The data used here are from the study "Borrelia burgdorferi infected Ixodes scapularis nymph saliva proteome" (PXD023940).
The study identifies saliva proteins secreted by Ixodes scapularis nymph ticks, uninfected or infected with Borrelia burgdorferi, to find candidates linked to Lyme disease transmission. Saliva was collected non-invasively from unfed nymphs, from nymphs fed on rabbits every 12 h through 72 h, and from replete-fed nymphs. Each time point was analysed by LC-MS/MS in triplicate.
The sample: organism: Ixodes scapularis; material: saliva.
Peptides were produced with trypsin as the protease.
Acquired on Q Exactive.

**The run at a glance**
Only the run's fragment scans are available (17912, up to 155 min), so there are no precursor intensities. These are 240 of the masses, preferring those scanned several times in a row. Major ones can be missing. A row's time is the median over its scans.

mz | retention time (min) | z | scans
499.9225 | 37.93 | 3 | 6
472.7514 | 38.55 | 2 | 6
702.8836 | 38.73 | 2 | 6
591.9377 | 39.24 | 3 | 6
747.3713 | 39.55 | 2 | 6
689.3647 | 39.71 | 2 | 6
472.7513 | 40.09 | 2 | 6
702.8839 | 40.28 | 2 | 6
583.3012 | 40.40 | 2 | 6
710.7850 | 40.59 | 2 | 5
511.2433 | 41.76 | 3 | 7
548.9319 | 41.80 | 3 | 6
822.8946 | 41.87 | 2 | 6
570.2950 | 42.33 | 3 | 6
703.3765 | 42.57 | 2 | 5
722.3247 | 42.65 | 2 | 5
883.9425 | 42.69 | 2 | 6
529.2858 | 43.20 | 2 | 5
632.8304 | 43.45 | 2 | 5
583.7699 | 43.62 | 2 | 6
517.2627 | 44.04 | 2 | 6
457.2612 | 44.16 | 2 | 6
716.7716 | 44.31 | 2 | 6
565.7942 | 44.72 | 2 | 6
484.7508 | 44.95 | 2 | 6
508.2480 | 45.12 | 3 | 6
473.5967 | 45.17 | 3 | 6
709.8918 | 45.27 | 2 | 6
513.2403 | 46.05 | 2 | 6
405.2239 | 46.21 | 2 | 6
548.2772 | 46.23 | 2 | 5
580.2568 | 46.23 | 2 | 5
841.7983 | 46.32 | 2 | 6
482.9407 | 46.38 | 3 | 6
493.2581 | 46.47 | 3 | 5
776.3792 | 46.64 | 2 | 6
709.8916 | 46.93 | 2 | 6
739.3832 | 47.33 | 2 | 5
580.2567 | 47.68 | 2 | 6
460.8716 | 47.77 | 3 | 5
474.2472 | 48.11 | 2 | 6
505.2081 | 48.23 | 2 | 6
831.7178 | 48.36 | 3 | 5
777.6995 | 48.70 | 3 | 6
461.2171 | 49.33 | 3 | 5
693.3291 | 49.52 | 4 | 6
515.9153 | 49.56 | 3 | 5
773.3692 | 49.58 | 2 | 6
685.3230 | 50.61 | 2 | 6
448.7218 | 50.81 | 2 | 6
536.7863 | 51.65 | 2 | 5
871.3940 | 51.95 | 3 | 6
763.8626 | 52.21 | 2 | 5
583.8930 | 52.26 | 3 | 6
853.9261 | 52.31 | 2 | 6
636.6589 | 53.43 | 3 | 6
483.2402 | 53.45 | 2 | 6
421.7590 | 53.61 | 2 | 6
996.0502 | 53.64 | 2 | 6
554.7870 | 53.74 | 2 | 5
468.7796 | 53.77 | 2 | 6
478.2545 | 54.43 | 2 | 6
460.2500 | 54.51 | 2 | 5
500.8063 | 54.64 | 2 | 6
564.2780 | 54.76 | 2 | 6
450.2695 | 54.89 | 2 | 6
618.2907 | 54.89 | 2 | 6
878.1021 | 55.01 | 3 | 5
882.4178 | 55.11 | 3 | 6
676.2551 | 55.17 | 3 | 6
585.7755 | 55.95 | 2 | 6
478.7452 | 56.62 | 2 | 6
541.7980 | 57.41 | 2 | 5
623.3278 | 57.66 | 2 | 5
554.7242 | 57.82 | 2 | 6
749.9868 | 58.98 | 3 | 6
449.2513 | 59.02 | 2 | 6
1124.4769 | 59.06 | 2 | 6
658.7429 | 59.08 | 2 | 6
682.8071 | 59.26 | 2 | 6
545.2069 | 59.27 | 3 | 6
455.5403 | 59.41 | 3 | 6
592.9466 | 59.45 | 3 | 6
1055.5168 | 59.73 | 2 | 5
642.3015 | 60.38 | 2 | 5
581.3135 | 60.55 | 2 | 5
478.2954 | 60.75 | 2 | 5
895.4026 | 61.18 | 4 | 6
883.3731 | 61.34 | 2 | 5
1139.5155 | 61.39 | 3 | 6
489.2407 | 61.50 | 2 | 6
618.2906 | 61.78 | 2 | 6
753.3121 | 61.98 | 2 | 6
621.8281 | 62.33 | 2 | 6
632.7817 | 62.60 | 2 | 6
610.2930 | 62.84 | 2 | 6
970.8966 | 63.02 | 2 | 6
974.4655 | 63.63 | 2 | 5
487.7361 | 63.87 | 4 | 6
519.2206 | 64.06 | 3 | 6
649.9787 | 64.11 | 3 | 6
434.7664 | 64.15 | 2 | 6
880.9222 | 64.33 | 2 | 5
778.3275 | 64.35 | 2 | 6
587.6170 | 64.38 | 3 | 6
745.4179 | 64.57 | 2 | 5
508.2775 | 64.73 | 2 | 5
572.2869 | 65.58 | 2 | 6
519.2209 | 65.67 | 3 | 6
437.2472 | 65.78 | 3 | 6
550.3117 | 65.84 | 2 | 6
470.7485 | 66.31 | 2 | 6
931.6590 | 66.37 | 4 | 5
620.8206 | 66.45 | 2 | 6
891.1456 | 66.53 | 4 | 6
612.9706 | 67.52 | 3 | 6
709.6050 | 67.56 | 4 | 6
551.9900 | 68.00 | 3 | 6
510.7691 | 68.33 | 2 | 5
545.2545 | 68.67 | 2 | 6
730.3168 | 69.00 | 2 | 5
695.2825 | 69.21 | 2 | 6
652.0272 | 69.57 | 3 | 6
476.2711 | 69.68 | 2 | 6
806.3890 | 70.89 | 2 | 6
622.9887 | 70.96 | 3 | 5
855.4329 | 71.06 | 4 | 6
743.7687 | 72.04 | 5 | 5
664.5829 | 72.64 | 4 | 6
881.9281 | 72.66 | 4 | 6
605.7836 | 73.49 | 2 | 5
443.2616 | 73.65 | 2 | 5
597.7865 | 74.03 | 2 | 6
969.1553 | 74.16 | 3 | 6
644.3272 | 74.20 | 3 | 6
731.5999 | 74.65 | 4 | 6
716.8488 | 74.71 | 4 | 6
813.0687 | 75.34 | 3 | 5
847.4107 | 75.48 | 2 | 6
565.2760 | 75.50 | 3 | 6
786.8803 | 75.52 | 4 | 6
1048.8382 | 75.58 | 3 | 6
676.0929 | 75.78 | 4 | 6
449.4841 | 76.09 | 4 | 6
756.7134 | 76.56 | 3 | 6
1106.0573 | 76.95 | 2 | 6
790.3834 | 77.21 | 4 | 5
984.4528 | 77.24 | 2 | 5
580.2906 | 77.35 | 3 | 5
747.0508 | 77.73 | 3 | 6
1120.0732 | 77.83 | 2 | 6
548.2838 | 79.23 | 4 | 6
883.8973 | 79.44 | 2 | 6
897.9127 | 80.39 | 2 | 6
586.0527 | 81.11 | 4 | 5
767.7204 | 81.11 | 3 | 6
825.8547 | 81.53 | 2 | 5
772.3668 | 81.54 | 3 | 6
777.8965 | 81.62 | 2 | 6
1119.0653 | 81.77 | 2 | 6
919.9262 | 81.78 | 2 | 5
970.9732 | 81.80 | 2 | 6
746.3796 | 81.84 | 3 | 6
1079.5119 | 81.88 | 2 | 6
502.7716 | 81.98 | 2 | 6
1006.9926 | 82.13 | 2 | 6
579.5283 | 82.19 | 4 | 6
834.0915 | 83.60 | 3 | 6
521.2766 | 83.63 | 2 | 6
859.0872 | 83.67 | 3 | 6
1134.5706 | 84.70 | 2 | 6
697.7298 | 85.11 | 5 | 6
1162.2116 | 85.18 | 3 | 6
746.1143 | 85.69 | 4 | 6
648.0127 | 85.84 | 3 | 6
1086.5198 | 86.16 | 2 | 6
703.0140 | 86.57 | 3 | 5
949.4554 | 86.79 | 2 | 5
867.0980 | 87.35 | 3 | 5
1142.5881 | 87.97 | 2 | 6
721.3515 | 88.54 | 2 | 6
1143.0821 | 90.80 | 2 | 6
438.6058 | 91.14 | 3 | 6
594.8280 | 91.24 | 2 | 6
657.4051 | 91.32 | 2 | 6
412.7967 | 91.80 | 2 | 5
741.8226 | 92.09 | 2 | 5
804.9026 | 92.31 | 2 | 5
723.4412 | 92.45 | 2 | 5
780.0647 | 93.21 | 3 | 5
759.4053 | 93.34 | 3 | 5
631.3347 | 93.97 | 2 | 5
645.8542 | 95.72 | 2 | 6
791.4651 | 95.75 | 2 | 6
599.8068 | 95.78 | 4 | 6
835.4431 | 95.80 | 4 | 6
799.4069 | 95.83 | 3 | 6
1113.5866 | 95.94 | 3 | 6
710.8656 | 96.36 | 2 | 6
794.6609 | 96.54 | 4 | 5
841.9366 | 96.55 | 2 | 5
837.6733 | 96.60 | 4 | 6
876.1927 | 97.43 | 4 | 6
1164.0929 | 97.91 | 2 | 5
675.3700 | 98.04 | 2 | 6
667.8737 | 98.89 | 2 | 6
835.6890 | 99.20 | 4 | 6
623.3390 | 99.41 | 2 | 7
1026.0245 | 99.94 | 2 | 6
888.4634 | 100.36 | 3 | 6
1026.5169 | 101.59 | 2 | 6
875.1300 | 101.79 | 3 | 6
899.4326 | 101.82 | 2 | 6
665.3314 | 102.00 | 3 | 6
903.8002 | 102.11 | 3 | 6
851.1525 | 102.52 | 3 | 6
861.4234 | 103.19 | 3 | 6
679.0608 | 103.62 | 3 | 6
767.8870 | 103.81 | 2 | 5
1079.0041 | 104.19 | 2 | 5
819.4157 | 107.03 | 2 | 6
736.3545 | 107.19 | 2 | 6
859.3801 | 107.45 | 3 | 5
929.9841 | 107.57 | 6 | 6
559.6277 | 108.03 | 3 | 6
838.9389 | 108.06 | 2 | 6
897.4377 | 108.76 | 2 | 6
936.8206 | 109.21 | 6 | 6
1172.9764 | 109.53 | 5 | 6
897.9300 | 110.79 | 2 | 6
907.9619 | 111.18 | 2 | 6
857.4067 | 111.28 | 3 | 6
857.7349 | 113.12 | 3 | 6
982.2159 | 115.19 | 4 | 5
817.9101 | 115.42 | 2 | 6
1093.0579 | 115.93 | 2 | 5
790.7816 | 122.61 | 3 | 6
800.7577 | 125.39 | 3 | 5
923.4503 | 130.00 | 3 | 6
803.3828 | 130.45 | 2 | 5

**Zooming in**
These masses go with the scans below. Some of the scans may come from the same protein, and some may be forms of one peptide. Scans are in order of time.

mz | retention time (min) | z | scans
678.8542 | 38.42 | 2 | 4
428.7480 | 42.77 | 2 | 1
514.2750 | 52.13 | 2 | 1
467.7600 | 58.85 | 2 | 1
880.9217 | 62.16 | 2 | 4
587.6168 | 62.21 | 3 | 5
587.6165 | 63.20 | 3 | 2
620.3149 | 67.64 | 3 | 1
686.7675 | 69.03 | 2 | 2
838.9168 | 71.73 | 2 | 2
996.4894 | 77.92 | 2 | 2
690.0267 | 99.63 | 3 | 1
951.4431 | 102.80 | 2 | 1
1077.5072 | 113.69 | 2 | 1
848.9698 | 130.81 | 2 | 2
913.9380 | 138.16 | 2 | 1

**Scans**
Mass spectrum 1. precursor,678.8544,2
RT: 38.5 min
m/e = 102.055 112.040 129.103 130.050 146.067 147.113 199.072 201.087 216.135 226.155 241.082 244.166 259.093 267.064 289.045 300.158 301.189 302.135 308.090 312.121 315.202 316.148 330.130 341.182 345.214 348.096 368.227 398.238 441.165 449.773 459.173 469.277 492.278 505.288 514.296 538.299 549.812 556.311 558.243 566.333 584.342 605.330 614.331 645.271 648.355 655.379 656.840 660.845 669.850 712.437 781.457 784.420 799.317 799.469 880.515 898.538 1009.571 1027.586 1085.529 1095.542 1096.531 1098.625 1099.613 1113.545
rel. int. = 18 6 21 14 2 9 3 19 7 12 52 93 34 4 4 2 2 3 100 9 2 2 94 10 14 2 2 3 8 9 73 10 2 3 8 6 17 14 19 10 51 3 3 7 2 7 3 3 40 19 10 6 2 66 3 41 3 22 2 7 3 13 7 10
ID: [Acetyl]-SEAEVSKPAATPK 99%
Protein: Putative histone h1 (A0A4D5RTL4)
Peak labels: 147.11 (y1); 244.17 (y2); 345.21 (y3); 584.34 (y6); 712.44 (y7); 799.47 (y8); 898.54 (y9); 449.77 (y9^2); 1027.59 (y10); 514.30 (y10^2); 1098.63 (y11); 549.81 (y11^2); 614.33 (y12^2); 130.05 (b1); 259.09 (b2); 330.13 (b3); 459.17 (b4); 558.24 (b5); 645.27 (b6); 1113.55 (b11); 129.10 (y1-18); 226.16 (y2-18); 398.24 (y4-18); 469.28 (y5-18); 566.33 (y6-18); 781.46 (y8-18); 1009.57 (y10-18); 505.29 (y10-18^2); 605.33 (y12-18^2); 241.08 (b2-18); 312.12 (b3-18); 441.17 (b4-18); 1095.54 (b11-18); 102.06 (a1); 302.14 (a3); 669.85 (precursor-18^2); 201.09 (int(EA)); 216.14 (int(SK)); 300.16 (int(AEV)); 315.20 (int(VSK)); 341.18 (int(PAAT))

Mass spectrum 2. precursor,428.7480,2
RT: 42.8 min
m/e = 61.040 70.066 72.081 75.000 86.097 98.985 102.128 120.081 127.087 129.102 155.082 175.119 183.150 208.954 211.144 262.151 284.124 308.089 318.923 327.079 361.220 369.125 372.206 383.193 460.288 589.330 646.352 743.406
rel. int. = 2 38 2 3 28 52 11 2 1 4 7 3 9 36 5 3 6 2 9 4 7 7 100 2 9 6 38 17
ID: LPGEVVSR 99%
Protein: Metalloprotease, putative (IscW_ISCW008968, B7Q2B8)
Peak labels: 175.12 (y1); 262.15 (y2); 361.22 (y3); 460.29 (y4); 589.33 (y5); 646.35 (y6); 743.41 (y7); 372.21 (y7^2); 211.14 (b2); 183.15 (a2); 127.09 (int(PG-28)); 155.08 (int(PG)); 284.12 (int(PGE)); 383.19 (int(PGEV)); 70.07 (imm(P)); 72.08 (imm(V)); 86.10 (imm(L/I))

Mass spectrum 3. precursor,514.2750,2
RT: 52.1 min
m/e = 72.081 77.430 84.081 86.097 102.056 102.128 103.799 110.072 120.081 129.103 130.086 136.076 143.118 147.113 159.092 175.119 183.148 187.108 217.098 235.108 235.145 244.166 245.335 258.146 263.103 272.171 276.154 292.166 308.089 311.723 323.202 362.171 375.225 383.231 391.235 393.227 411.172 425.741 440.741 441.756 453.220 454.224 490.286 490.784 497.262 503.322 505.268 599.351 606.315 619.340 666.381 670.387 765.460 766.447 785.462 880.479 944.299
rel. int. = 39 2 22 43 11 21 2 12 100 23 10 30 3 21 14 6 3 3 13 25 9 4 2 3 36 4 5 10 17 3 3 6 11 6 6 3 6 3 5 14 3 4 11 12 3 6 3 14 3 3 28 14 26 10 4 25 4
ID: FDVYKVEK 99%
Protein: Metalloprotease, putative (IscW_ISCW008968, B7Q2B8)
Peak labels: 147.11 (y1); 276.15 (y2); 375.23 (y3); 503.32 (y4); 666.38 (y5); 765.46 (y6); 383.23 (y6^2); 880.48 (y7); 440.74 (y7^2); 263.10 (b2); 362.17 (b3); 129.10 (y1-18); 130.09 (y1-17); 258.15 (y2-18); 235.11 (a2); 505.27 (precursor-18^2); 292.17 (int(YK)); 391.24 (int(VYK)); 72.08 (imm(V)); 84.08 (imm(K-17)); 102.06 (imm(E)); 120.08 (imm(F)); 136.08 (imm(Y))

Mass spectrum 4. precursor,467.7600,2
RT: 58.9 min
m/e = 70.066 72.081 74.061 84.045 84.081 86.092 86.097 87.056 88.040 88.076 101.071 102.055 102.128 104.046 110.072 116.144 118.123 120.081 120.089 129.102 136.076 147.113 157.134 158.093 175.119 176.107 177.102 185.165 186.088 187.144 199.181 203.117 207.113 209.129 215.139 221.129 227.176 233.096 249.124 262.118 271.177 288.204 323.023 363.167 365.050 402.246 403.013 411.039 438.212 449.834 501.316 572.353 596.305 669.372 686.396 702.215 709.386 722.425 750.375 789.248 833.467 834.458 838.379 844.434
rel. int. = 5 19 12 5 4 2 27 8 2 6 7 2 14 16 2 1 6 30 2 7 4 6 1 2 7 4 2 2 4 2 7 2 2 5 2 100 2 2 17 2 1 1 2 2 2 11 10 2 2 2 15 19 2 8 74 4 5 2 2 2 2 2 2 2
ID: TFNAVNLR 99%
Protein: Metalloprotease, putative (IscW_ISCW008968, B7Q2B8)
Peak labels: 175.12 (y1); 288.20 (y2); 402.25 (y3); 501.32 (y4); 572.35 (y5); 686.40 (y6); 833.47 (y7); 249.12 (b2); 363.17 (b3); 158.09 (y1-17); 271.18 (y2-17); 669.37 (y6-17); 74.06 (a1); 221.13 (a2); 186.09 (int(NA)); 262.12 (int(FN)); 72.08 (imm(V)); 86.10 (imm(L/I)); 87.06 (imm(N)); 120.08 (imm(F))

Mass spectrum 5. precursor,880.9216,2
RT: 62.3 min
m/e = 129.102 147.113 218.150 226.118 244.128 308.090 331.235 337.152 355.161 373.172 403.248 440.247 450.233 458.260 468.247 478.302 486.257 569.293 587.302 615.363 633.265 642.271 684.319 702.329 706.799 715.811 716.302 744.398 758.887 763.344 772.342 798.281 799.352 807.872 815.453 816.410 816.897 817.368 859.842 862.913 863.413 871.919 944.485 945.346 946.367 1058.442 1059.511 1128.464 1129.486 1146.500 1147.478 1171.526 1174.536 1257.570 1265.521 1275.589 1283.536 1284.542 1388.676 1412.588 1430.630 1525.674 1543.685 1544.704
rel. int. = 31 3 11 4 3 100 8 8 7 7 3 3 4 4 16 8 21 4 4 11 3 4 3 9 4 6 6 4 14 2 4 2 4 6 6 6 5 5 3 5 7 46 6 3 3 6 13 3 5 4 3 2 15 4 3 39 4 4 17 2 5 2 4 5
ID: EDKLTDDEAEHFLAK 75%
Peak labels: 147.11 (y1); 218.15 (y2); 331.24 (y3); 478.30 (y4); 615.36 (y5); 744.40 (y6); 815.45 (y7); 944.49 (y8); 1059.51 (y9); 1174.54 (y10); 1275.59 (y11); 1388.68 (y12); 758.89 (y13^2); 816.41 (y14^2); 373.17 (b3); 486.26 (b4); 587.30 (b5); 702.33 (b6); 817.37 (b7); 1146.50 (b10); 1283.54 (b11); 642.27 (b11^2); 1430.63 (b12); 715.81 (b12^2); 1543.69 (b13); 772.34 (b13^2); 807.87 (b14^2); 129.10 (y1-18); 1257.57 (y11-18); 355.16 (b3-18); 468.25 (b4-18); 569.29 (b5-18); 684.32 (b6-18); 799.35 (b7-18); 1128.46 (b10-18); 1265.52 (b11-18); 633.27 (b11-18^2); 1412.59 (b12-18); 706.80 (b12-18^2); 1525.67 (b13-18); 763.34 (b13-18^2); 458.26 (a4); 871.92 (precursor-18^2); 244.13 (int(DK)); 1284.54 (b11 13C)

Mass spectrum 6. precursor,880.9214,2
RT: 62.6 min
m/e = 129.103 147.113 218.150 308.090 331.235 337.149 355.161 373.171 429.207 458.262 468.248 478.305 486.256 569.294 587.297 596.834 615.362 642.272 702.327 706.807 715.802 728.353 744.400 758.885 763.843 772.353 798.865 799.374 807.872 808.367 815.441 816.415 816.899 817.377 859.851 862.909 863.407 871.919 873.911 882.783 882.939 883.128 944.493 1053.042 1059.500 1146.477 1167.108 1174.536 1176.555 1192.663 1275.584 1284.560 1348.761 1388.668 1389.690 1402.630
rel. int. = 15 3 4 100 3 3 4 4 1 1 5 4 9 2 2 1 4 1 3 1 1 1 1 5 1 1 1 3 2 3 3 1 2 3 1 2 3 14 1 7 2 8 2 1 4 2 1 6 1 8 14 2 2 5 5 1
ID: EDKLTDDEAEHFLAK 75%
Peak labels: 147.11 (y1); 218.15 (y2); 331.24 (y3); 478.31 (y4); 615.36 (y5); 744.40 (y6); 815.44 (y7); 944.49 (y8); 1059.50 (y9); 1174.54 (y10); 1275.58 (y11); 1388.67 (y12); 758.89 (y13^2); 816.42 (y14^2); 373.17 (b3); 486.26 (b4); 587.30 (b5); 702.33 (b6); 1146.48 (b10); 642.27 (b11^2); 715.80 (b12^2); 772.35 (b13^2); 807.87 (b14^2); 129.10 (y1-18); 355.16 (b3-18); 468.25 (b4-18); 569.29 (b5-18); 706.81 (b12-18^2); 763.84 (b13-17^2); 798.87 (b14-18^2); 458.26 (a4); 871.92 (precursor-18^2); 808.37 (b14^2 13C)

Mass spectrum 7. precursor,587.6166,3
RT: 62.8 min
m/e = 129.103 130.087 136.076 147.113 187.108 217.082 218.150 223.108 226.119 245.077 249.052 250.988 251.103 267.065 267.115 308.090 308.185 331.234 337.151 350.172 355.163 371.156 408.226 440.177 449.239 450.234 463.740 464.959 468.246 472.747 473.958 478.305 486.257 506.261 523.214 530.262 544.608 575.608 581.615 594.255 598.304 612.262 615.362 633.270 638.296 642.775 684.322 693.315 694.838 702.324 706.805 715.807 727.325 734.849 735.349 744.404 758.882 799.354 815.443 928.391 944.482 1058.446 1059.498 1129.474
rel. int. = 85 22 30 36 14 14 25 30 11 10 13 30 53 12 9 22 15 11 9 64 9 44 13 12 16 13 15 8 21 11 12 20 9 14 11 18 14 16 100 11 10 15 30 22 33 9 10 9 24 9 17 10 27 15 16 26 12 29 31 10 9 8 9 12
ID: EDKLTDDEAEHFLAK 75%
Peak labels: 147.11 (y1); 218.15 (y2); 331.23 (y3); 478.31 (y4); 615.36 (y5); 308.19 (y5^2); 744.40 (y6); 815.44 (y7); 408.23 (y7^2); 944.48 (y8); 472.75 (y8^2); 530.26 (y9^2); 638.30 (y11^2); 694.84 (y12^2); 758.88 (y13^2); 506.26 (y13^3); 245.08 (b2); 486.26 (b4); 715.81 (b12^2); 129.10 (y1-18); 130.09 (y1-17); 463.74 (y8-18^2); 355.16 (b3-18); 468.25 (b4-18); 684.32 (b6-18); 799.35 (b7-18); 928.39 (b8-18); 633.27 (b11-18^2); 706.81 (b12-18^2); 217.08 (a2); 581.62 (precursor-18^3)

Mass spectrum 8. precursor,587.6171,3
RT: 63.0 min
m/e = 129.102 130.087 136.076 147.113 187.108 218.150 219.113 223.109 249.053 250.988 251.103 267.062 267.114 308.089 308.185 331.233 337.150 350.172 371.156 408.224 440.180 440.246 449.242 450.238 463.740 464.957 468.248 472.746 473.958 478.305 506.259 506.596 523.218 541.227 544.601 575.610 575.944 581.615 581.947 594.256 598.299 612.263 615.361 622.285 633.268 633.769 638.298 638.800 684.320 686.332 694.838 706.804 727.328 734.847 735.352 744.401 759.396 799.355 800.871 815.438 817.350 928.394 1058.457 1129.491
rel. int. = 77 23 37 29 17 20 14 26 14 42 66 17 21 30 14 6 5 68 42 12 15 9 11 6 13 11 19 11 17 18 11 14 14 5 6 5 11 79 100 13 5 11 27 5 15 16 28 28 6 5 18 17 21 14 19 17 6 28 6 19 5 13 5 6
ID: EDKLTDDEAEHFLAK 75%
Peak labels: 147.11 (y1); 218.15 (y2); 331.23 (y3); 478.31 (y4); 615.36 (y5); 308.19 (y5^2); 744.40 (y6); 815.44 (y7); 408.22 (y7^2); 472.75 (y8^2); 638.30 (y11^2); 694.84 (y12^2); 506.26 (y13^3); 544.60 (y14^3); 817.35 (b7); 129.10 (y1-18); 130.09 (y1-17); 463.74 (y8-18^2); 686.33 (y12-17^2); 468.25 (b4-18); 684.32 (b6-18); 799.36 (b7-18); 928.39 (b8-18); 633.27 (b11-18^2); 706.80 (b12-18^2); 581.62 (precursor-18^3); 581.95 (precursor-17^3); 506.60 (y13^3 13C); 633.77 (b11-18^2 13C); 638.80 (y11^2 13C)

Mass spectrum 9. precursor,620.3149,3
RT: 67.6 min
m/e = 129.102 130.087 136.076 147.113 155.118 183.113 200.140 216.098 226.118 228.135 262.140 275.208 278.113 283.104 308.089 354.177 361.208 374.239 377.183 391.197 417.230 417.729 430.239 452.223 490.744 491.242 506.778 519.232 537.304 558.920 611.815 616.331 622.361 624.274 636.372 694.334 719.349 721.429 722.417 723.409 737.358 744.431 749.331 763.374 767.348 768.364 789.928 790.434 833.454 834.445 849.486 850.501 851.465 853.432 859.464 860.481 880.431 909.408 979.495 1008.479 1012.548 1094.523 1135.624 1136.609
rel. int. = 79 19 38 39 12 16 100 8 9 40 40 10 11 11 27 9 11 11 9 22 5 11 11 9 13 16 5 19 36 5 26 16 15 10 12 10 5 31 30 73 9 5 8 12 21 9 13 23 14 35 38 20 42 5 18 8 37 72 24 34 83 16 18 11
ID: TNVHN[Deamidated]GIDGVQSVYNLK 95%
Protein: Metalloprotease, putative (IscW_ISCW008968, B7Q2B8)
Peak labels: 147.11 (y1); 374.24 (y3); 537.30 (y4); 636.37 (y5); 723.41 (y6); 851.47 (y7); 216.10 (b2); 452.22 (b4); 624.27 (b6); 737.36 (b7); 909.41 (b9); 1008.48 (b10); 129.10 (y1-18); 130.09 (y1-17); 833.45 (y7-18); 834.45 (y7-17); 417.23 (y7-18^2); 719.35 (b7-18); 377.18 (int(VYN)); 391.20 (int(YNL)); 136.08 (imm(Y))

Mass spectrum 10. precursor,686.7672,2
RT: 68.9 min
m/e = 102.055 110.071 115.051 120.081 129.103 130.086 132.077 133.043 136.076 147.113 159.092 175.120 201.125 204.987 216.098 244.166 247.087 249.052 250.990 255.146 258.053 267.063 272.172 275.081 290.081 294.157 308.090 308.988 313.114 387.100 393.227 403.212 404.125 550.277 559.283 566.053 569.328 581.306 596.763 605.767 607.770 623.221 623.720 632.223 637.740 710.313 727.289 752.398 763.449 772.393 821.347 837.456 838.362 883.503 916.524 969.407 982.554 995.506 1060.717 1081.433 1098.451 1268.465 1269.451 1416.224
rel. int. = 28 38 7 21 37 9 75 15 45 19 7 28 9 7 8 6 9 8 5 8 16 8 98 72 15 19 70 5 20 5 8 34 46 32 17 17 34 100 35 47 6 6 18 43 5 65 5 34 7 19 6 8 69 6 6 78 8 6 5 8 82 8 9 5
ID: NC[Carbamidomethyl]EMQC[Carbamidomethyl]FMPR 99%
Protein: Metalloprotease, putative (IscW_ISCW008968, B7Q2B8)
Peak labels: 175.12 (y1); 272.17 (y2); 403.21 (y3); 550.28 (y4); 710.31 (y5); 838.36 (y6); 969.41 (y7); 1098.45 (y8); 275.08 (b2); 404.13 (b3); 255.15 (y2-17); 821.35 (y6-17); 1081.43 (y8-17); 258.05 (b2-17); 387.10 (b3-17); 247.09 (a2); 290.08 (int(C[Carbamidomethyl]E)); 102.06 (imm(E)); 120.08 (imm(F)); 133.04 (imm(C(cam)))

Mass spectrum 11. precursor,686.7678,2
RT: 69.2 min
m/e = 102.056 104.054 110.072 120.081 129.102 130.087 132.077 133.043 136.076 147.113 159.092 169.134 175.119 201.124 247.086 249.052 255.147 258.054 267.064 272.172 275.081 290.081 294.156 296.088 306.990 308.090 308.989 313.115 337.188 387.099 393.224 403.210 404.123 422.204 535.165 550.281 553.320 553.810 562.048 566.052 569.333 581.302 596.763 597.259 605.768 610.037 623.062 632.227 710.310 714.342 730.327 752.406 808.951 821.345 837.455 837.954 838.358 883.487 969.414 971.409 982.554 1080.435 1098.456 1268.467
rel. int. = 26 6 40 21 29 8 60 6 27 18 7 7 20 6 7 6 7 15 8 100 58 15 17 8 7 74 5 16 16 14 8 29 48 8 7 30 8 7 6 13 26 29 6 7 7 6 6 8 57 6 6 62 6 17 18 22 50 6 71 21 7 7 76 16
The same precursor as scan 10 and at about the same time. Shared peaks include that scan's b3, y1, y2, y3, y4, y5, y7 and y8.
ID: NC[Carbamidomethyl]EMQC[Carbamidomethyl]FMPR 99%
Protein: Metalloprotease, putative (IscW_ISCW008968, B7Q2B8)
Peak labels: 175.12 (y1); 272.17 (y2); 403.21 (y3); 550.28 (y4); 710.31 (y5); 969.41 (y7); 1098.46 (y8); 275.08 (b2); 404.12 (b3); 535.17 (b4); 255.15 (y2-17); 821.35 (y6-17); 1080.44 (y8-18); 258.05 (b2-17); 387.10 (b3-17); 247.09 (a2); 290.08 (int(C[Carbamidomethyl]E)); 102.06 (imm(E)); 104.05 (imm(M)); 120.08 (imm(F)); 133.04 (imm(C(cam)))

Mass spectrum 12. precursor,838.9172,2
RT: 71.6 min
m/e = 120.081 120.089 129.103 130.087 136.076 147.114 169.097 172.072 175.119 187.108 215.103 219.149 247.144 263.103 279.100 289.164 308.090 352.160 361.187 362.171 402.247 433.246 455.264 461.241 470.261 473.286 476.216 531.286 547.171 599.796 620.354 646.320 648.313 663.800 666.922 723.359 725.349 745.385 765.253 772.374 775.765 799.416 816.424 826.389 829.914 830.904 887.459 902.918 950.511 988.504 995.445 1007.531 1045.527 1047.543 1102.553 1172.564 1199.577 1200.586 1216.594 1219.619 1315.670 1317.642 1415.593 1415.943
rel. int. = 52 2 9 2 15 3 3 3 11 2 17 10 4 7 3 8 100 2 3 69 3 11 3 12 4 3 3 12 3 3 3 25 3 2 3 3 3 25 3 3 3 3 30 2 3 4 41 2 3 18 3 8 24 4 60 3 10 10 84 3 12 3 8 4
ID: unassigned

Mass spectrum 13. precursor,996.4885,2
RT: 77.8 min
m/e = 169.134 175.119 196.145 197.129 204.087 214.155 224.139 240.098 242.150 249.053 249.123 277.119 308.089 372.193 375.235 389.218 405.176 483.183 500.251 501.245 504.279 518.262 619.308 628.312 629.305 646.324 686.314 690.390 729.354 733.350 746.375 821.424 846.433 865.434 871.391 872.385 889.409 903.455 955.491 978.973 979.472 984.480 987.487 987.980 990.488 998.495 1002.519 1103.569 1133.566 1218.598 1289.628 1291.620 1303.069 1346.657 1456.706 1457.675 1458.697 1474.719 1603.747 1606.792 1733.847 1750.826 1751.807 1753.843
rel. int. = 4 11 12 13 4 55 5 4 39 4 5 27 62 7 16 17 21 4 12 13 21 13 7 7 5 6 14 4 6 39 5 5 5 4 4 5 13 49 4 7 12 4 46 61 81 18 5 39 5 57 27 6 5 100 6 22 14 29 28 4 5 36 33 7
ID: QIFEQGADLSGINDESLR 75%
Peak labels: 175.12 (y1); 375.24 (y3); 504.28 (y4); 619.31 (y5); 733.35 (y6); 846.43 (y7); 903.46 (y8); 990.49 (y9); 1103.57 (y10); 1218.60 (y11); 1289.63 (y12); 1346.66 (y13); 1474.72 (y14); 1603.75 (y15); 1750.83 (y16); 242.15 (b2); 389.22 (b3); 518.26 (b4); 646.32 (b5); 889.41 (b8); 1456.71 (y14-18); 1457.68 (y14-17); 729.35 (y14-17^2); 224.14 (b2-18); 372.19 (b3-17); 500.25 (b4-18); 628.31 (b5-18); 686.31 (b6-17); 871.39 (b8-18); 872.39 (b8-17); 984.48 (b9-18); 214.16 (a2); 987.49 (precursor-18^2); 987.98 (precursor-17^2); 249.12 (int(FE-28)); 277.12 (int(FE)); 405.18 (int(FEQ))

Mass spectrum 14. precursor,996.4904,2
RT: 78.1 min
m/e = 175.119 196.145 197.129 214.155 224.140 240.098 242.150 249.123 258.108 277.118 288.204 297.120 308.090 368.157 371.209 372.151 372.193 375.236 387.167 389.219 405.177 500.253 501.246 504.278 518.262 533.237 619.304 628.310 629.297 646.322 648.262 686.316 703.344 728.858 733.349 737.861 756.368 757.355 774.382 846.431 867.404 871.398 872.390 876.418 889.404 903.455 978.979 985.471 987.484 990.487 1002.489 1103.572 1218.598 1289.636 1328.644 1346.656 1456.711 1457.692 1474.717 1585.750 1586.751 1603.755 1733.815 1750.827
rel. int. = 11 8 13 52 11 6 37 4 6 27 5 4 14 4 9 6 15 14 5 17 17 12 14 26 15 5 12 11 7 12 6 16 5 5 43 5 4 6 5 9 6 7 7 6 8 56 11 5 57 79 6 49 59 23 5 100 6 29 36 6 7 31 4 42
ID: QIFEQGADLSGINDESLR 75%
Peak labels: 175.12 (y1); 288.20 (y2); 375.24 (y3); 504.28 (y4); 619.30 (y5); 733.35 (y6); 846.43 (y7); 903.46 (y8); 990.49 (y9); 1103.57 (y10); 1218.60 (y11); 1289.64 (y12); 1346.66 (y13); 1474.72 (y14); 737.86 (y14^2); 1603.76 (y15); 1750.83 (y16); 242.15 (b2); 389.22 (b3); 518.26 (b4); 646.32 (b5); 703.34 (b6); 774.38 (b7); 889.40 (b8); 1002.49 (b9); 1328.64 (y13-18); 1456.71 (y14-18); 1457.69 (y14-17); 728.86 (y14-18^2); 1585.75 (y15-18); 1733.82 (y16-17); 867.40 (y16-17^2); 224.14 (b2-18); 371.21 (b3-18); 372.19 (b3-17); 500.25 (b4-18); 628.31 (b5-18); 629.30 (b5-17); 686.32 (b6-17); 756.37 (b7-18); 757.36 (b7-17); 871.40 (b8-18); 985.47 (b9-17); 214.16 (a2); 987.48 (precursor-18^2); 240.10 (int(EQ-18)); 249.12 (int(FE-28)); 258.11 (int(EQ)); 277.12 (int(FE)); 372.15 (int(QGAD)); 387.17 (int(FEQ-18)); 405.18 (int(FEQ)); 1586.75 (y15-18 13C)

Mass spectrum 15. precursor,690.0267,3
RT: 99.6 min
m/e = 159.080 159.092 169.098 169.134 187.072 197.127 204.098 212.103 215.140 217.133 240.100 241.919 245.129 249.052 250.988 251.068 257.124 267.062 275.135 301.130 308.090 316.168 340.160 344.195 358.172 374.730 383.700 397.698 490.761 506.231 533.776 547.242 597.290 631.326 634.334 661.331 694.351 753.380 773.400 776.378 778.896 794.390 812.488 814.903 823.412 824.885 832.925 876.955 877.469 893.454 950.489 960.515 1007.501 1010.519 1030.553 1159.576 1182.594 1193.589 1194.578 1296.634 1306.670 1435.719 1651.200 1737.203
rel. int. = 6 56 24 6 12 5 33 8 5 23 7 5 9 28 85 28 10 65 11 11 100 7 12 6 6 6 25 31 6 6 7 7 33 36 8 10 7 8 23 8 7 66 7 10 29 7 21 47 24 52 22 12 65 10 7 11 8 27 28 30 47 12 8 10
ID: APFPVFIHEAWLINEER 90%
Protein: Putative peritrophic membrane chitin binding protein (A0A4D5RR18)
Peak labels: 547.24 (y4); 1159.58 (y9); 1296.63 (y10); 778.90 (y12^2); 876.96 (y14^2); 950.49 (y15^2); 169.10 (b2); 316.17 (b3); 159.09 (imm(W))

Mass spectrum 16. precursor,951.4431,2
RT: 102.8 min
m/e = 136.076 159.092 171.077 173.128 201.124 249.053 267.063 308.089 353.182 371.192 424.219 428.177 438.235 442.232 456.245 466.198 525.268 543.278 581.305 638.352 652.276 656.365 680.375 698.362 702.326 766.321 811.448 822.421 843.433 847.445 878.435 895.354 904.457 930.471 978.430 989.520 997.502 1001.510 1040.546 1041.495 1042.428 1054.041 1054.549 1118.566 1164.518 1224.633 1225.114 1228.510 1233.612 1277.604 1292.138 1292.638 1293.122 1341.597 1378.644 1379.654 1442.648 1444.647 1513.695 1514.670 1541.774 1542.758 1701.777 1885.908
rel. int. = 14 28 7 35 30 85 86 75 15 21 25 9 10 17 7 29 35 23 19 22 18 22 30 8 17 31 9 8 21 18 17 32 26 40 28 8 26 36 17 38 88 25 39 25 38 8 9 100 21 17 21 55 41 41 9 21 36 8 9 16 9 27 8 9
ID: unknown

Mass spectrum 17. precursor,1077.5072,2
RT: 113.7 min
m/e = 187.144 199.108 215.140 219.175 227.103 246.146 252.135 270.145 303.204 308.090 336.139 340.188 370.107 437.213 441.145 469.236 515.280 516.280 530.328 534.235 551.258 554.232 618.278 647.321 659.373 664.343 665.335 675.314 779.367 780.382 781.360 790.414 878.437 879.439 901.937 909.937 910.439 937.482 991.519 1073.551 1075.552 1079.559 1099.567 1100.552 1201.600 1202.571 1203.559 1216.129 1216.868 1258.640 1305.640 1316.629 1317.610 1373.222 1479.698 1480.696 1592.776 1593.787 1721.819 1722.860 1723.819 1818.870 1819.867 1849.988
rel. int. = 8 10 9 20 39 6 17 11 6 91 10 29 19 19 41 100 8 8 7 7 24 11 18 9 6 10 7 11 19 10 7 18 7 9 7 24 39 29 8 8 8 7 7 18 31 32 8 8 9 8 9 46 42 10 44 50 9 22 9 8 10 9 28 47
ID: MGFPELYDTYFMENLGVK 90%
Protein: Metalloprotease, putative (IscW_ISCW008968, B7Q2B8)
Peak labels: 303.20 (y3); 530.33 (y5); 659.37 (y6); 790.41 (y7); 937.48 (y8); 1100.55 (y9); 1201.60 (y10); 1316.63 (y11); 1479.70 (y12); 1592.78 (y13); 1721.82 (y14); 1818.87 (y15); 909.94 (y15^2); 336.14 (b3); 675.31 (b6); 647.32 (a6); 340.19 (int(PEL)); 618.28 (int(PELYD)); 910.44 (y15^2 13C); 1480.70 (y12 13C)

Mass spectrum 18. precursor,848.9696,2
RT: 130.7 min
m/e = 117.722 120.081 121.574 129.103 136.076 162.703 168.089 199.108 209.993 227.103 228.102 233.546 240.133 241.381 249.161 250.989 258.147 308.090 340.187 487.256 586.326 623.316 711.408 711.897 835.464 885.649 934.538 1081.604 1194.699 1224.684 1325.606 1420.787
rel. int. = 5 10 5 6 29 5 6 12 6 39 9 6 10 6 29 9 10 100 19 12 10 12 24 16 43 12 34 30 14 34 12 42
ID: IYPELFVIVDSVFR 90%
Protein: Metalloprotease, putative (IscW_ISCW008968, B7Q2B8)
Peak labels: 623.32 (y5); 835.46 (y7); 934.54 (y8); 1081.60 (y9); 1194.70 (y10); 1420.79 (y12); 249.16 (a2); 340.19 (int(PEL)); 487.26 (int(PELF)); 586.33 (int(PELFV)); 120.08 (imm(F)); 136.08 (imm(Y))

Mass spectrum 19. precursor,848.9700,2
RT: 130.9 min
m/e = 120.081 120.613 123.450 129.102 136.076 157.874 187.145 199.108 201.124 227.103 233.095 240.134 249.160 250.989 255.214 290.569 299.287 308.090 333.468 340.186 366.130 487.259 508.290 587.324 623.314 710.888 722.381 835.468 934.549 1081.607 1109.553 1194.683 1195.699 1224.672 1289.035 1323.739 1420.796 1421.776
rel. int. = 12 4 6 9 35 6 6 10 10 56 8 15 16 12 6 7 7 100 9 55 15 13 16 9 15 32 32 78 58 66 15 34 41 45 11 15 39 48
The same precursor as scan 18 and at about the same time. Recurring here: scan 18's y5, y7, y8, y9, y10 and y12.
ID: IYPELFVIVDSVFR 99%
Protein: Metalloprotease, putative (IscW_ISCW008968, B7Q2B8)
Peak labels: 508.29 (y4); 623.31 (y5); 722.38 (y6); 835.47 (y7); 934.55 (y8); 1081.61 (y9); 1194.68 (y10); 1323.74 (y11); 1420.80 (y12); 710.89 (y12^2); 249.16 (a2); 199.11 (int(PE-28)); 227.10 (int(PE)); 340.19 (int(PEL)); 487.26 (int(PELF)); 120.08 (imm(F)); 136.08 (imm(Y))

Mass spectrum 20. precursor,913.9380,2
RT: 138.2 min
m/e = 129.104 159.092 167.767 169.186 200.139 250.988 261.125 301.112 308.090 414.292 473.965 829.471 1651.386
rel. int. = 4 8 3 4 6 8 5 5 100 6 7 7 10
ID: KGMAQLGQLSFRMAEC[Carbamidomethyl] 55%
Protein: Uncharacterized protein (IscW_ISCW013880, B7QI89), if the peptide is right
Peak labels: 308.09 (y2)

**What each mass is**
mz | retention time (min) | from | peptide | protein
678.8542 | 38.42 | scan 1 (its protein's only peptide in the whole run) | [Acetyl]-SEAEVSKPAATPK | Putative histone h1 (A0A4D5RTL4) (rests on one peptide)
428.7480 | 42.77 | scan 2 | LPGEVVSR | Metalloprotease, putative (B7Q2B8)
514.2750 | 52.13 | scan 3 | FDVYKVEK | Metalloprotease, putative (B7Q2B8)
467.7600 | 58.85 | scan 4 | TFNAVNLR | Metalloprotease, putative (B7Q2B8)
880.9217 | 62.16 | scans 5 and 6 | EDKLTDDEAEHFLAK (uncertain) | -
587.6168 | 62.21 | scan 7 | EDKLTDDEAEHFLAK (uncertain) | -
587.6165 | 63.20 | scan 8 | EDKLTDDEAEHFLAK (uncertain) | -
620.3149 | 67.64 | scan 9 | TNVHN[Deamidated]GIDGVQSVYNLK | Metalloprotease, putative (B7Q2B8)
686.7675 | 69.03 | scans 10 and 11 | NC[Carbamidomethyl]EMQC[Carbamidomethyl]FMPR | Metalloprotease, putative (B7Q2B8)
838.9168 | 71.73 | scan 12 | unknown | -
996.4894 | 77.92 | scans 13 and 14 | QIFEQGADLSGINDESLR (uncertain) | -
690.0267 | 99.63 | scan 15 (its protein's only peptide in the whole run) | APFPVFIHEAWLINEER | Putative peritrophic membrane chitin binding protein (A0A4D5RR18) (rests on one peptide)
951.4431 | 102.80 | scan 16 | unknown | -
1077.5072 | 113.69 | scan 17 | MGFPELYDTYFMENLGVK | Metalloprotease, putative (B7Q2B8)
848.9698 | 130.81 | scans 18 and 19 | IYPELFVIVDSVFR | Metalloprotease, putative (B7Q2B8)
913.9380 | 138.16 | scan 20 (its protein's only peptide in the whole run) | KGMAQLGQLSFRMAEC[Carbamidomethyl] (uncertain) | Uncharacterized protein (B7QI89), if the peptide is right (rests on one peptide)

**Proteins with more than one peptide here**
- Scans 2, 3, 4, 9, 10, 11, 17, 18 and 19: 7 peptides of Metalloprotease, putative (IscW_ISCW008968, B7Q2B8). These scans cover residues 149-170, 186-193, 224-240, 388-395 and 401-428 of its 468 residues.